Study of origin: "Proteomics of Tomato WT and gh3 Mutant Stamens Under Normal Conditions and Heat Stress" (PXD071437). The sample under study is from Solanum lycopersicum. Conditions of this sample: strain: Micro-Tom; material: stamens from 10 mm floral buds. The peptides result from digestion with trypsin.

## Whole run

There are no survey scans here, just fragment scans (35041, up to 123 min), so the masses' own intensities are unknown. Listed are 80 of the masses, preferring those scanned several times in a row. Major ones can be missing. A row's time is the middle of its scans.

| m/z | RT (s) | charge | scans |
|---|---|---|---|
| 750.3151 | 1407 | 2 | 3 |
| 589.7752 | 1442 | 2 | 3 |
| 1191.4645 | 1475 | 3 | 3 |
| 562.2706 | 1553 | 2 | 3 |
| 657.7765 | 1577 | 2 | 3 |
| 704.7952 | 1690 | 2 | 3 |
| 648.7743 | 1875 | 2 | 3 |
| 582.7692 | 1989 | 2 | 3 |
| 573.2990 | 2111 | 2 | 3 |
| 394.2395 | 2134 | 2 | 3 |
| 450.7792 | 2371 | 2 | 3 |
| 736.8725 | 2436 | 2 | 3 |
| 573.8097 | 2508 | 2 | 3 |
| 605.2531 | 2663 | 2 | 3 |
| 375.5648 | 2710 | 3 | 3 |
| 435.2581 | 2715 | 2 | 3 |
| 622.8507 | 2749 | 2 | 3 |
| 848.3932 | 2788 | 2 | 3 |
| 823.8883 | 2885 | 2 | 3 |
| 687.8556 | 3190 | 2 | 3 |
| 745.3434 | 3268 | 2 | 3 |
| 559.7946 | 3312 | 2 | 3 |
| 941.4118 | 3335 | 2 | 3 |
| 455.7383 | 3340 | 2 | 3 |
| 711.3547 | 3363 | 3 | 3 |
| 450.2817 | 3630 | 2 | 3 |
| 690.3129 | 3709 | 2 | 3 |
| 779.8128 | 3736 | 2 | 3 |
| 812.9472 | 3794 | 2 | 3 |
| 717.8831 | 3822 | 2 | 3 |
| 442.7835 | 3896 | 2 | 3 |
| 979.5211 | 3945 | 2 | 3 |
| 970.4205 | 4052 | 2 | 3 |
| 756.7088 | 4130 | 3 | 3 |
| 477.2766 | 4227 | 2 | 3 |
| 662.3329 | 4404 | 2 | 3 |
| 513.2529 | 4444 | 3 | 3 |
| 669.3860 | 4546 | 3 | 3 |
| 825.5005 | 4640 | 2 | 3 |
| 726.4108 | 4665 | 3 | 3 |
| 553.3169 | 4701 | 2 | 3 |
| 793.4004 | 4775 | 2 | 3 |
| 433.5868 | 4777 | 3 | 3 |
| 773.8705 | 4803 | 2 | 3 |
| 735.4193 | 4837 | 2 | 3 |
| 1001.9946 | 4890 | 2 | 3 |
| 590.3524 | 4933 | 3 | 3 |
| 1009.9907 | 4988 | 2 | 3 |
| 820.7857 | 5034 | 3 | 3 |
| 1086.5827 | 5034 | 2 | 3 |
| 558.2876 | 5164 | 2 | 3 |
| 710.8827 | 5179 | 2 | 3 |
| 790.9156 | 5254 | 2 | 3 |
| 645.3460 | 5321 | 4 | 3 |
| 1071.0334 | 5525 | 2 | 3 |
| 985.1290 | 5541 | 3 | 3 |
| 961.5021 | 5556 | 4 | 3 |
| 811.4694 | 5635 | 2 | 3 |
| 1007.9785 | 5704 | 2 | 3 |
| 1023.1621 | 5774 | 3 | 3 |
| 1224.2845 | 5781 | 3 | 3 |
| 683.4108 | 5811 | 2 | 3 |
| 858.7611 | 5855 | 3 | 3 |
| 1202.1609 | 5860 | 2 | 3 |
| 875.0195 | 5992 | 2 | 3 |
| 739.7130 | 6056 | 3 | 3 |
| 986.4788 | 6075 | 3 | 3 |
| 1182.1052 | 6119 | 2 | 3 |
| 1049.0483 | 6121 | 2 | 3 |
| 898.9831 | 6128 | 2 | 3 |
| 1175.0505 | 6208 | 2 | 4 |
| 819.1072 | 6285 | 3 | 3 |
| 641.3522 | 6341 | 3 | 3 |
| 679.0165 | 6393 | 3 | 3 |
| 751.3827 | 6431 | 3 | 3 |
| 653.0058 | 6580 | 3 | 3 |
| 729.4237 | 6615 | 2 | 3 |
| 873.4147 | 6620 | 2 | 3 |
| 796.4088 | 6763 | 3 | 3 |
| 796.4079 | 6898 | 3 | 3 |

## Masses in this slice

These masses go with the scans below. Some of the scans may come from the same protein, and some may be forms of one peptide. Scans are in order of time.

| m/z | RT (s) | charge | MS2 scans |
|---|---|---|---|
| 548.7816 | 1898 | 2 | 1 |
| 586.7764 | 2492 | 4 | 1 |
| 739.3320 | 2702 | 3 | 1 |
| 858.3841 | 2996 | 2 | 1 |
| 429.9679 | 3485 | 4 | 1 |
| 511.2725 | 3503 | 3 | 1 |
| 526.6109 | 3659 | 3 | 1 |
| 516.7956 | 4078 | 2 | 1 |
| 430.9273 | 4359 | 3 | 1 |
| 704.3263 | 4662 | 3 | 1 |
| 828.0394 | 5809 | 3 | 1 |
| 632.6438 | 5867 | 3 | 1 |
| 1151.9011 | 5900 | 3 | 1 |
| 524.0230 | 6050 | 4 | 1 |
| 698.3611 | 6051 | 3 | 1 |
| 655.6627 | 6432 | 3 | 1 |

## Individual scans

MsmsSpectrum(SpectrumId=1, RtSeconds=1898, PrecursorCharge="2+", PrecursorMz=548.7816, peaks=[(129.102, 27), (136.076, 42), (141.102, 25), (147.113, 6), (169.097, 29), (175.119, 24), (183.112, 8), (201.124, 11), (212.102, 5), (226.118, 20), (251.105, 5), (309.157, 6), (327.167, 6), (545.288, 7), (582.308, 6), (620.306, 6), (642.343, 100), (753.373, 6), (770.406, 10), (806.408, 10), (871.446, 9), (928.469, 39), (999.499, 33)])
Assigned peaks: 642.34 [y5]; 928.47 [y8]; 999.50 [y9]; 169.10 [b2]; 141.10 [a2]; 175.12 [y1]; 226.12 [b3]; 770.41 [y6]; 871.45 [y7]; 545.29 [y4]; 309.16 [b4-18]; 753.37 [y6-17]; 327.17 [b4]
Best hit: PAGTQPPLC[Carbamidomethyl]R
Estimated confidence: 99%
Also possible: n/a
Source protein: Methyltransferase (LOC104649397, A0A3Q7I7C2)

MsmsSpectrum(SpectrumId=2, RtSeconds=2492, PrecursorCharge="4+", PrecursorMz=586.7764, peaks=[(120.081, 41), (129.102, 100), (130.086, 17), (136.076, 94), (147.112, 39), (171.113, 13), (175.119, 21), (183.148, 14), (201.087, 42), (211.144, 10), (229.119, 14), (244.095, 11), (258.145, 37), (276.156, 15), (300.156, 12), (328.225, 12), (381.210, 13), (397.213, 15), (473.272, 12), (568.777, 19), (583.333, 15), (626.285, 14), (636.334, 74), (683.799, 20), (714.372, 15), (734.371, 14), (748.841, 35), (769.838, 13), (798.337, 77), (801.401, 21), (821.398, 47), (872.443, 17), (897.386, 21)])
Assigned peaks: 129.10 [y1-18]; 136.08 [imm Y]; 798.34 [y15^2]; 636.33 [b6]; 821.40 [y7]; 147.11 [y1]; 258.15 [y2-18]; 683.80 [y12^2]; 568.78 [y10^2]; 130.09 [y1-17]; 276.16 [y2]; 229.12 [int(DL)]; 626.29 [y11^2]; 734.37 [y6]; 769.84 [y14^2]; 171.11 [int(LG)]; 473.27 [b5]; 244.10 [int(QD)]
Best hit: KLGSSYLGGDDDSDLSSKQDEK
Estimated confidence: 99%
Also possible: n/a
Source protein: Methyltransferase (LOC104649397, A0A3Q7I7C2)

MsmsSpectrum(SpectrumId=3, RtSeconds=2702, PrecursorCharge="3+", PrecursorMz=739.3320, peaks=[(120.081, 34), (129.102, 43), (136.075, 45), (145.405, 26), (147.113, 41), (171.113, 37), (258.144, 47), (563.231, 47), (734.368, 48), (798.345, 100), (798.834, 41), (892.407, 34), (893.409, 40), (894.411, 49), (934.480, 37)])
Compared with scan 2, the neutral mass is about 128.10 Da lighter. Shared peaks include scan 2's y1, y6 and y15^2.
Assigned peaks: 798.35 [y15^2]; 734.37 [y6]; 258.14 [b3]; 136.08 [imm Y]; 129.10 [y1-18]; 147.11 [y1]; 934.48 [y8]; 171.11 [b2]
Best hit: LGSSYLGGDDDSDLSSKQDEK
Estimated confidence: 90%
Also possible: n/a
Source protein: Methyltransferase (LOC104649397, A0A3Q7I7C2)

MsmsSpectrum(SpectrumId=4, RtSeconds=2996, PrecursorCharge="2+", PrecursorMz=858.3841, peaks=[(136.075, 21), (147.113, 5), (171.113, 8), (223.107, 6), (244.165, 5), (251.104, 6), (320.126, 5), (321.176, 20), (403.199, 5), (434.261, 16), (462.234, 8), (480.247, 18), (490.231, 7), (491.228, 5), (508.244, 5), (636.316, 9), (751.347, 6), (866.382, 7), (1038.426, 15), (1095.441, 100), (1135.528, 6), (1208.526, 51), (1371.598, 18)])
Compared with scan 3, the neutral mass is about 500.22 Da lighter. The peaks in common include scan 3's b2 and y1. Shifted by that mass: scan 3's y8 to 434.26 (y4 here).
Assigned peaks: 1095.44 [y11]; 1208.53 [y12]; 136.08 [imm Y]; 321.18 [y3]; 480.25 [a5]; 1371.60 [y13]; 434.26 [y4]; 1038.43 [y10]; 636.32 [y6]; 171.11 [b2]; 490.23 [b5-18]; 866.38 [y8]; 223.11 [int(SY-28)]; 751.35 [y7]; 251.10 [int(SY)]; 508.24 [b5]; 147.11 [y1]
Best hit: LGSSYLGGDDDSDLSSK
Estimated confidence: 99%
Also possible: n/a
Source protein: Methyltransferase (LOC104649397, A0A3Q7I7C2)

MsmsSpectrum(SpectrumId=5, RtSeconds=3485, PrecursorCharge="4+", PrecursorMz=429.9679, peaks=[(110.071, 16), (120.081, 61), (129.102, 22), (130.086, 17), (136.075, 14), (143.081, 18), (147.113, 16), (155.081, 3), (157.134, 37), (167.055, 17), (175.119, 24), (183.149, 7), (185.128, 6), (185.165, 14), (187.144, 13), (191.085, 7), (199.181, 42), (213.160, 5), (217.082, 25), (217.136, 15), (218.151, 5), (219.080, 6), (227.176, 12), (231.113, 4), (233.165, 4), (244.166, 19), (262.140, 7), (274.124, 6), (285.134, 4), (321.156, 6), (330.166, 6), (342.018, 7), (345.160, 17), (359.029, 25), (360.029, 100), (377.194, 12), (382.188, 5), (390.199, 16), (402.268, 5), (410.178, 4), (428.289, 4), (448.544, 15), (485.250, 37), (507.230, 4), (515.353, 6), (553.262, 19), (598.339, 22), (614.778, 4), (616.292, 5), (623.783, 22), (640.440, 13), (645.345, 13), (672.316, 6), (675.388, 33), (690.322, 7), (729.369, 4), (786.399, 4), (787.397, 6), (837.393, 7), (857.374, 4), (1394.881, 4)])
Assigned peaks: 120.08 [imm F]; 199.18 [a2]; 129.10 [y1-18]; 623.78 [y12^2]; 553.26 [y5]; 130.09 [y1-17]; 110.07 [imm H]; 147.11 [y1]; 390.20 [y4]; 448.54 [y13^3]; 136.08 [imm Y]; 227.18 [b2]; 262.14 [y2]; 837.39 [y7]; 690.32 [y6]; 672.32 [y13^2]; 614.78 [y12-18^2]; 507.23 [int(PGGGTH)]
Best hit: IIFPGGGTHFHYGADK
Estimated confidence: 99%
Also possible: n/a
Source protein: Methyltransferase (LOC104649397, A0A3Q7I7C2)

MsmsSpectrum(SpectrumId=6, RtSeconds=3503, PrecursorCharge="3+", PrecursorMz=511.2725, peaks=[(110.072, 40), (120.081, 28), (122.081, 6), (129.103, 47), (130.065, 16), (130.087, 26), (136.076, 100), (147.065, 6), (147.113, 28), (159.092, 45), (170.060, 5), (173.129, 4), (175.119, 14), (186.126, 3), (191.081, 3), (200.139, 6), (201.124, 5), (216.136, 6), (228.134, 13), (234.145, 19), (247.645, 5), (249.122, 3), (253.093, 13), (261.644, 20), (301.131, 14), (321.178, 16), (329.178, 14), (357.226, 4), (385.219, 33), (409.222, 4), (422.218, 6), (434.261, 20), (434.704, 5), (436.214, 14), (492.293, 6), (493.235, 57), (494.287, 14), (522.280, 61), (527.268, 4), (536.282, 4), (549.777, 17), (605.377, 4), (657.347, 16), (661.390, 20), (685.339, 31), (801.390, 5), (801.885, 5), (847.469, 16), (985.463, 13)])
Assigned peaks: 136.08 [imm Y]; 522.28 [b4]; 493.24 [b7^2]; 129.10 [y1-18]; 159.09 [imm W]; 110.07 [imm H]; 385.22 [b3]; 685.34 [b5]; 120.08 [b2-17^2]; 147.11 [y1]; 130.09 [y1-17]; 434.26 [y4]; 661.39 [y6]; 261.64 [b4^2]; 234.15 [y2]; 549.78 [b8^2]; 847.47 [y7]; 657.35 [a5]; 321.18 [y3]; 301.13 [int(HY)]; 436.21 [b6^2]; 494.29 [a4]; 985.46 [b7]; 228.13 [int(NI)]; 200.14 [int(NI-28)]; 216.14 [y2-18]; 201.12 [int(LS)]; 357.23 [a3]; 173.13 [int(LS-28)]
Best hit: RVEHYWNILSSK
Estimated confidence: 99%
Also possible: n/a
Source protein: Methyltransferase (LOC104649397, A0A3Q7I7C2)

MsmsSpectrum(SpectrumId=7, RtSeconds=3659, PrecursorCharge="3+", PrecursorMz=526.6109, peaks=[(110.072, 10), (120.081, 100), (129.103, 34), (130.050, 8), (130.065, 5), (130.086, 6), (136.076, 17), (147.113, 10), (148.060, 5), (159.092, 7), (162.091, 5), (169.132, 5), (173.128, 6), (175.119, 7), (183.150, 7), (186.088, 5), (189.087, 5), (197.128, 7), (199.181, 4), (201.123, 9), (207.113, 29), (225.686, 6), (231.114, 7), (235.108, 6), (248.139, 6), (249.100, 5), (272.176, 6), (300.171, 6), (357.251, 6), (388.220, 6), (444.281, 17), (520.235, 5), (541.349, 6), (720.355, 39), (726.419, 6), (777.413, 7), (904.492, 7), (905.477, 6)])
Assigned peaks: 720.36 [y6]; 130.05 [y1-18]; 159.09 [imm W]; 541.35 [b4]; 520.24 [y4]; 148.06 [y1]
Best hit: KLWLTSESIRDTE
Estimated confidence: 90%
Also possible: n/a
Source protein: Methyltransferase (LOC104649397, A0A3Q7I7C2)

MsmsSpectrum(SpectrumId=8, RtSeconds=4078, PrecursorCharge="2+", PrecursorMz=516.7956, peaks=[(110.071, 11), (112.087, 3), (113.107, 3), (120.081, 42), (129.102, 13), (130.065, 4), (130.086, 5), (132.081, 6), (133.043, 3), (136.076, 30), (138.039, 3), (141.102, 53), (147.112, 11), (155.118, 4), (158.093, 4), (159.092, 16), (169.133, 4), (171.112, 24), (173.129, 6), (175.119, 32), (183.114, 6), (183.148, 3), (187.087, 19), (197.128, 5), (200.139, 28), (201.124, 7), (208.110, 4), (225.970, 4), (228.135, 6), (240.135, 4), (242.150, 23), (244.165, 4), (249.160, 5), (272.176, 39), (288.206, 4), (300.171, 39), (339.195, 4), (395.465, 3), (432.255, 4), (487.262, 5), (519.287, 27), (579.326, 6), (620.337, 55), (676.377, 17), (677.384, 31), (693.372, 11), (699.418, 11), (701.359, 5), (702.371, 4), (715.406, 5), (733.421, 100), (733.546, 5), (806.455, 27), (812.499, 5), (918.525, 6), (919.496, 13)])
Assigned peaks: 733.42 [y7]; 620.34 [y6]; 272.18 [a2]; 300.17 [b2]; 175.12 [y1]; 519.29 [y5]; 159.09 [imm W]; 919.50 [y8]; 201.12 [int(SI)]; 173.13 [int(SI-28)]; 183.11 [int(SI-18)]; 715.41 [y7-18]; 432.26 [y4]; 158.09 [y1-17]; 288.21 [y2]; 112.09 [imm R-17]
Best hit: LWLTSGSIR
Estimated confidence: 99%
Also possible: n/a
Source protein: a variant or close relative of Methyltransferase (LOC104649397, A0A3Q7I7C2)

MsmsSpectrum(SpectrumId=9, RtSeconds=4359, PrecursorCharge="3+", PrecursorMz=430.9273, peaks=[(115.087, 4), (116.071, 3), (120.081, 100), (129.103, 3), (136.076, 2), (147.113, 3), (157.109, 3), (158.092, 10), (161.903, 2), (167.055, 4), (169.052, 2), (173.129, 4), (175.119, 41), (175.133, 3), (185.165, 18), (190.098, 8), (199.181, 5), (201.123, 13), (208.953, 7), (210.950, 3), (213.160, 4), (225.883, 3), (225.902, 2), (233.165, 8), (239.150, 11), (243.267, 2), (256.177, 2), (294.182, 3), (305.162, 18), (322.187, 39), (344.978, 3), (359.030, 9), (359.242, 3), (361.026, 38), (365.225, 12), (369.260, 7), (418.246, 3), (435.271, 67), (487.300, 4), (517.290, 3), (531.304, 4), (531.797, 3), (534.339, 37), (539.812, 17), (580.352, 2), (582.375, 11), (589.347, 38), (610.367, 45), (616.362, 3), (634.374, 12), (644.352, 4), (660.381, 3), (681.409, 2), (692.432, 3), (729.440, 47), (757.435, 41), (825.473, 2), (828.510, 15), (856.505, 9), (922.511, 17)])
Assigned peaks: 120.08 [imm F]; 435.27 [y3]; 729.44 [a7]; 610.37 [b6]; 175.12 [y1]; 757.44 [b7]; 322.19 [y2]; 589.35 [y10^2]; 534.34 [y4]; 185.17 [a2]; 305.16 [y2-17]; 922.51 [y8]; 539.81 [y9^2]; 828.51 [a8]; 582.38 [a6]; 158.09 [y1-17]; 856.51 [b8]; 369.26 [b3]; 213.16 [b2]; 531.30 [y9-17^2]; 157.11 [y1-18]; 418.25 [y3-17]; 681.41 [y5]; 256.18 [int(VR)]
Best hit: IVRPSGFVIFR
Estimated confidence: 99%
Also possible: n/a
Source protein: Methyltransferase (LOC104649397, A0A3Q7I7C2)

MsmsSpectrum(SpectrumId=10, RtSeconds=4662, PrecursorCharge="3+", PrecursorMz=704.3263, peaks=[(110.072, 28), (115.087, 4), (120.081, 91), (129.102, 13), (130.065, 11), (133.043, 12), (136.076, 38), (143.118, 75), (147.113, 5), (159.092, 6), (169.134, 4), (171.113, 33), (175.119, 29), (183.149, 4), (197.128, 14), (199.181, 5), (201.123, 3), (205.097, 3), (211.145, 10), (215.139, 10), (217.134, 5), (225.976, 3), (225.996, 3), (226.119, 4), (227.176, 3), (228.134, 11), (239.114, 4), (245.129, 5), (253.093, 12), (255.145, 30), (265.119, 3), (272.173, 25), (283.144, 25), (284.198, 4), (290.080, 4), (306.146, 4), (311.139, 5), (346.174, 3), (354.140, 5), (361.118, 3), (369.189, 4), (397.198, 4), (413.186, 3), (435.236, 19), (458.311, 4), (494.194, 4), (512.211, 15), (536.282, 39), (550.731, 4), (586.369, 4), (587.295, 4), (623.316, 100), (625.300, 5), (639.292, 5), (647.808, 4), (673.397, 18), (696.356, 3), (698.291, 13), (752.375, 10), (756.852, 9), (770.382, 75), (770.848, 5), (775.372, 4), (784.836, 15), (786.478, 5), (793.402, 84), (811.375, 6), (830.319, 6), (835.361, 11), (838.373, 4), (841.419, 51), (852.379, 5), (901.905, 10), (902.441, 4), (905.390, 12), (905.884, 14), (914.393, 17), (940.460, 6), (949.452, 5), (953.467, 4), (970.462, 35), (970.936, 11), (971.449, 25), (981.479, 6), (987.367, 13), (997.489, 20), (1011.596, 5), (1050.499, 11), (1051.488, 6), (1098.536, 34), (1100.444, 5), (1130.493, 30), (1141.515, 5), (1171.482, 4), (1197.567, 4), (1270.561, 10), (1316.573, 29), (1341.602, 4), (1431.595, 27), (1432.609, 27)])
Assigned peaks: 623.32 [y5]; 120.08 [imm F]; 770.38 [y6]; 143.12 [a2]; 841.42 [y7]; 536.28 [y4]; 136.08 [imm Y]; 970.46 [y8]; 171.11 [b2]; 255.15 [y2-17]; 1130.49 [y9]; 1316.57 [y10]; 175.12 [y1]; 110.07 [imm H]; 1432.61 [y11+i]; 1431.60 [y11]; 272.17 [y2]; 435.24 [y3]; 914.39 [y15^2]; 784.84 [y12^2]; 905.88 [y15-17^2]; 253.09 [int(HD)]; 905.39 [y15-18^2]; 133.04 [imm C(cam)]; 970.94 [y16^2]; 835.36 [y13^2]; 1270.56 [b11]; 752.38 [y6-18]; 159.09 [imm W]; 981.48 [b9]; 354.14 [int(THD)]; 199.18 [int(LI-28)]; 1141.52 [b10]; 1341.60 [b12]; 306.15 [int(AFS)]; 284.20 [b3]; 290.08 [int(C[Carbamidomethyl]E)]; 239.11 [int(TH)]; 227.18 [int(LI)]; 265.12 [int(TY)]; 361.12 [int(C[Carbamidomethyl]EA)]
Best hit: GLIGTTHDWC[Carbamidomethyl]EAFSTYPR
Estimated confidence: 99%
Also possible: n/a
Source protein: Methyltransferase (LOC104649397, A0A3Q7I7C2)
Another precursor seems to contribute: GRDFYISGESYAGHYVPQLSQAIVR, charge 4, m/z 704.11; its peaks: 458.31 [y4]; 586.37 [y5]; 639.29 [b5]; 673.40 [y6]; 1011.60 [y9]

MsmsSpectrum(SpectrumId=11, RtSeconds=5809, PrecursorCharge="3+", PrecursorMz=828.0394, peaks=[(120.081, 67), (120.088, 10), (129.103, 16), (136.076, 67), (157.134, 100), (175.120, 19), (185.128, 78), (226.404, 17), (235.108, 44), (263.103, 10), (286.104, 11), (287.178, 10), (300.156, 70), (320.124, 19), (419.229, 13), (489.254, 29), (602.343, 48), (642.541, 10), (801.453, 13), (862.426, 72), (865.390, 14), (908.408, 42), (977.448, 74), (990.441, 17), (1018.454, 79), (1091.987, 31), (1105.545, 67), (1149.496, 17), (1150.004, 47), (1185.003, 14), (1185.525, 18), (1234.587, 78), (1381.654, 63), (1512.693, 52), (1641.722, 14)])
Assigned peaks: 157.13 [a2]; 1018.45 [y16^2]; 1234.59 [y9]; 185.13 [b2]; 977.45 [y7]; 862.43 [y6]; 300.16 [b3]; 136.08 [imm Y]; 1105.55 [y8]; 120.08 [imm F]; 1381.65 [y10]; 1512.69 [y11]; 602.34 [y4]; 235.11 [int(DF-28)]; 908.41 [y14^2]; 1091.99 [y17^2]; 489.25 [y3]; 320.12 [int(DFG)]; 175.12 [y1]; 1149.50 [y18^2]; 1641.72 [y12]; 1185.00 [y19^2]; 263.10 [int(DF)]
Best hit: LADFGYSSEMFEKDMELWQR
Estimated confidence: 99%
Also possible: n/a
Source protein: Methyltransferase (LOC104649397, A0A3Q7I7C2)

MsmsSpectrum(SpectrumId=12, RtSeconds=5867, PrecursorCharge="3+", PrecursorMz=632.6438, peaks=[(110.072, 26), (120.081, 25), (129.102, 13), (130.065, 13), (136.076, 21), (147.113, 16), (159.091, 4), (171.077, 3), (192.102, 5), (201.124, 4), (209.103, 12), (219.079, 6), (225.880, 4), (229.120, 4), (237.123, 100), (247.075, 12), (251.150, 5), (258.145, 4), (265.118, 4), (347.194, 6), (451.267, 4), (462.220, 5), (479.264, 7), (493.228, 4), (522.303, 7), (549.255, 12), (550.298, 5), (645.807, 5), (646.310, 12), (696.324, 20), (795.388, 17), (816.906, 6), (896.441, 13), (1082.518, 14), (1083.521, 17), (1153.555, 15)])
Assigned peaks: 237.12 [a2]; 110.07 [imm H]; 120.08 [imm F]; 136.08 [imm Y]; 696.32 [y6]; 795.39 [y7]; 1083.52 [b9-18]; 147.11 [y1]; 1153.56 [y10]; 1082.52 [y9]; 896.44 [y8]; 129.10 [y1-18]; 209.10 [int(HA)]; 549.26 [y5]; 479.26 [int(DLLH)]; 347.19 [y3]; 462.22 [y4]; 645.81 [y11^2]; 251.15 [int(LH)]; 258.15 [y2-18]; 265.12 [b2]; 201.12 [int(TV)]; 493.23 [b4]; 159.09 [imm W]; 229.12 [int(DL)]
Best hit: TYDLLHAWTVFSDAEK
Estimated confidence: 99%
Also possible: n/a
Source protein: a variant or close relative of Methyltransferase (LOC104649397, A0A3Q7I7C2)

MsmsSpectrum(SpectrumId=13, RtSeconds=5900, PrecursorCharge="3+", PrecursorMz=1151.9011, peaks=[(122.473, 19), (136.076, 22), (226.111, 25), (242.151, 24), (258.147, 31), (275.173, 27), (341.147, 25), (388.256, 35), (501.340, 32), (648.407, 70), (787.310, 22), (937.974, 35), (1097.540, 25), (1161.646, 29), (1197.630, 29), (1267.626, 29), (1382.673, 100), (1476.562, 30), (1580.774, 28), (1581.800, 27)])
Assigned peaks: 1382.67 [b12]; 648.41 [y5]; 388.26 [y3]; 501.34 [y4]; 258.15 [y2-17]; 1161.65 [y10]; 1580.77 [b14]; 275.17 [y2]; 341.15 [int(PDQ)]; 1097.54 [b9]; 242.15 [int(IQ)]; 136.08 [imm Y]
Best hit: YLSPLHWEAVADPTPDQDQEGDEIVFIIQK
Estimated confidence: 90%
Also possible: n/a
Source protein: Methyltransferase (LOC104649397, A0A3Q7I7C2)

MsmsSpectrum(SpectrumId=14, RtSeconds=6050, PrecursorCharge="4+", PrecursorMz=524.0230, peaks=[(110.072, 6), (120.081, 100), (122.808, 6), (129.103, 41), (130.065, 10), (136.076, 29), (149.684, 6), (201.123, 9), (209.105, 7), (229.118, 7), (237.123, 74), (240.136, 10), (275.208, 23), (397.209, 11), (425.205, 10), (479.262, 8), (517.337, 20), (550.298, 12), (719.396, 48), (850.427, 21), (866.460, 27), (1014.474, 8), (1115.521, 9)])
Assigned peaks: 120.08 [imm F]; 237.12 [a2]; 719.40 [y6]; 129.10 [y1-18]; 136.08 [imm Y]; 866.46 [y7]; 275.21 [y2]; 517.34 [y4]; 201.12 [int(DL-28)]; 479.26 [int(DLLH)]; 209.11 [int(HA)]; 229.12 [int(DL)]; 110.07 [imm H]
Best hit: TYDLLHAWNIFSDIEKK
Estimated confidence: 90%
Also possible: n/a
Source protein: Methyltransferase (LOC104649397, A0A3Q7I7C2)

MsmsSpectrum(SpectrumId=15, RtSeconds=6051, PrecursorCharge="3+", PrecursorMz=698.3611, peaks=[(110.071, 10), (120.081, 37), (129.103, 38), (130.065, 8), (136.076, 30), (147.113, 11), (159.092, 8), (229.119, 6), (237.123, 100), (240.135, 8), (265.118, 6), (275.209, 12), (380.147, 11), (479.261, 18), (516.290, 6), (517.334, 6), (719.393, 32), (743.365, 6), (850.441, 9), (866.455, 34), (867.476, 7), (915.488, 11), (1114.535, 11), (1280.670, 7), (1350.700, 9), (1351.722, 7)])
The same neutral mass as scan 14, in a different charge state and at about the same time. Recurring here: scan 14's y2, y4, y6 and y7.
Assigned peaks: 237.12 [a2]; 129.10 [y1-18]; 120.08 [imm F]; 866.46 [y7]; 719.39 [y6]; 136.08 [imm Y]; 479.26 [int(DLLH)]; 275.21 [y2]; 1114.54 [b9]; 380.15 [b3]; 147.11 [y1]; 110.07 [imm H]; 1350.70 [y11]; 159.09 [imm W]; 743.37 [b6]; 517.33 [y4]; 265.12 [b2]; 229.12 [int(DL)]
Best hit: TYDLLHAWNIFSDIEKK
Estimated confidence: 99%
Also possible: n/a
Source protein: Methyltransferase (LOC104649397, A0A3Q7I7C2)

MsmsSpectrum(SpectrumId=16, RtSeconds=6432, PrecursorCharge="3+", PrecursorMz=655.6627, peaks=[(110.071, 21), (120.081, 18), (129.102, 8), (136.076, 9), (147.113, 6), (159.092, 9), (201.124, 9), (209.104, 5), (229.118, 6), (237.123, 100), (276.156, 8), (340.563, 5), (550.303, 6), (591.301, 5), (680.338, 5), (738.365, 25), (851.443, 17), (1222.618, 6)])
Against scan 15, the neutral mass is about 128.10 Da lighter. Shared peaks include that scan's y1. Moved by the same mass: scan 15's y6 to 591.30 (y5 here), y7 to 738.37 (y6 here), y11 to 1222.62 (y10 here).
Assigned peaks: 237.12 [a2]; 738.37 [y6]; 110.07 [imm H]; 120.08 [imm F]; 851.44 [y7]; 159.09 [imm W]; 136.08 [imm Y]; 201.12 [int(DL-28)]; 129.10 [y1-18]; 276.16 [y2]; 1222.62 [y10]; 229.12 [int(DL)]; 147.11 [y1]; 680.34 [y11^2]; 591.30 [y5]; 209.10 [int(HA)]
Best hit: TYDLLHAWNIFSDIEK
Estimated confidence: 90%
Also possible: n/a
Source protein: Methyltransferase (LOC104649397, A0A3Q7I7C2)

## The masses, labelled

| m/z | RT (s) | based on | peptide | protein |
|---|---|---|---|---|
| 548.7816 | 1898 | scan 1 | PAGTQPPLC[Carbamidomethyl]R | Methyltransferase (A0A3Q7I7C2) |
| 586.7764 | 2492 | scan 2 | KLGSSYLGGDDDSDLSSKQDEK | Methyltransferase (A0A3Q7I7C2) |
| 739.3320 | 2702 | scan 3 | LGSSYLGGDDDSDLSSKQDEK | Methyltransferase (A0A3Q7I7C2) |
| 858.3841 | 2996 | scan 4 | LGSSYLGGDDDSDLSSK | Methyltransferase (A0A3Q7I7C2) |
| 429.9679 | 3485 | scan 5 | IIFPGGGTHFHYGADK | Methyltransferase (A0A3Q7I7C2) |
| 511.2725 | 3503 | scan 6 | RVEHYWNILSSK | Methyltransferase (A0A3Q7I7C2) |
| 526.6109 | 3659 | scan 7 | KLWLTSESIRDTE | Methyltransferase (A0A3Q7I7C2) |
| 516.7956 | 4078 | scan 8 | LWLTSGSIR | a variant or close relative of Methyltransferase (A0A3Q7I7C2) |
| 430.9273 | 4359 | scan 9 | IVRPSGFVIFR | Methyltransferase (A0A3Q7I7C2) |
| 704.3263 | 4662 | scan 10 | GLIGTTHDWC[Carbamidomethyl]EAFSTYPR | Methyltransferase (A0A3Q7I7C2) |
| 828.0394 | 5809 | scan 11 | LADFGYSSEMFEKDMELWQR | Methyltransferase (A0A3Q7I7C2) |
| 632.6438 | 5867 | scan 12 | TYDLLHAWTVFSDAEK | a variant or close relative of Methyltransferase (A0A3Q7I7C2) |
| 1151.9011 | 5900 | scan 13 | YLSPLHWEAVADPTPDQDQEGDEIVFIIQK | Methyltransferase (A0A3Q7I7C2) |
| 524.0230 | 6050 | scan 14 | TYDLLHAWNIFSDIEKK | Methyltransferase (A0A3Q7I7C2) |
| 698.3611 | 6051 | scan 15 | TYDLLHAWNIFSDIEKK | Methyltransferase (A0A3Q7I7C2) |
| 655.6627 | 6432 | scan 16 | TYDLLHAWNIFSDIEK | Methyltransferase (A0A3Q7I7C2) |

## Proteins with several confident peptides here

- Scans 1, 2, 3, 4, 5, 6, 7, 8, 9, 10, 11, 12, 13, 14, 15 and 16: 15 peptides of Methyltransferase (LOC104649397, A0A3Q7I7C2) or of its close relatives.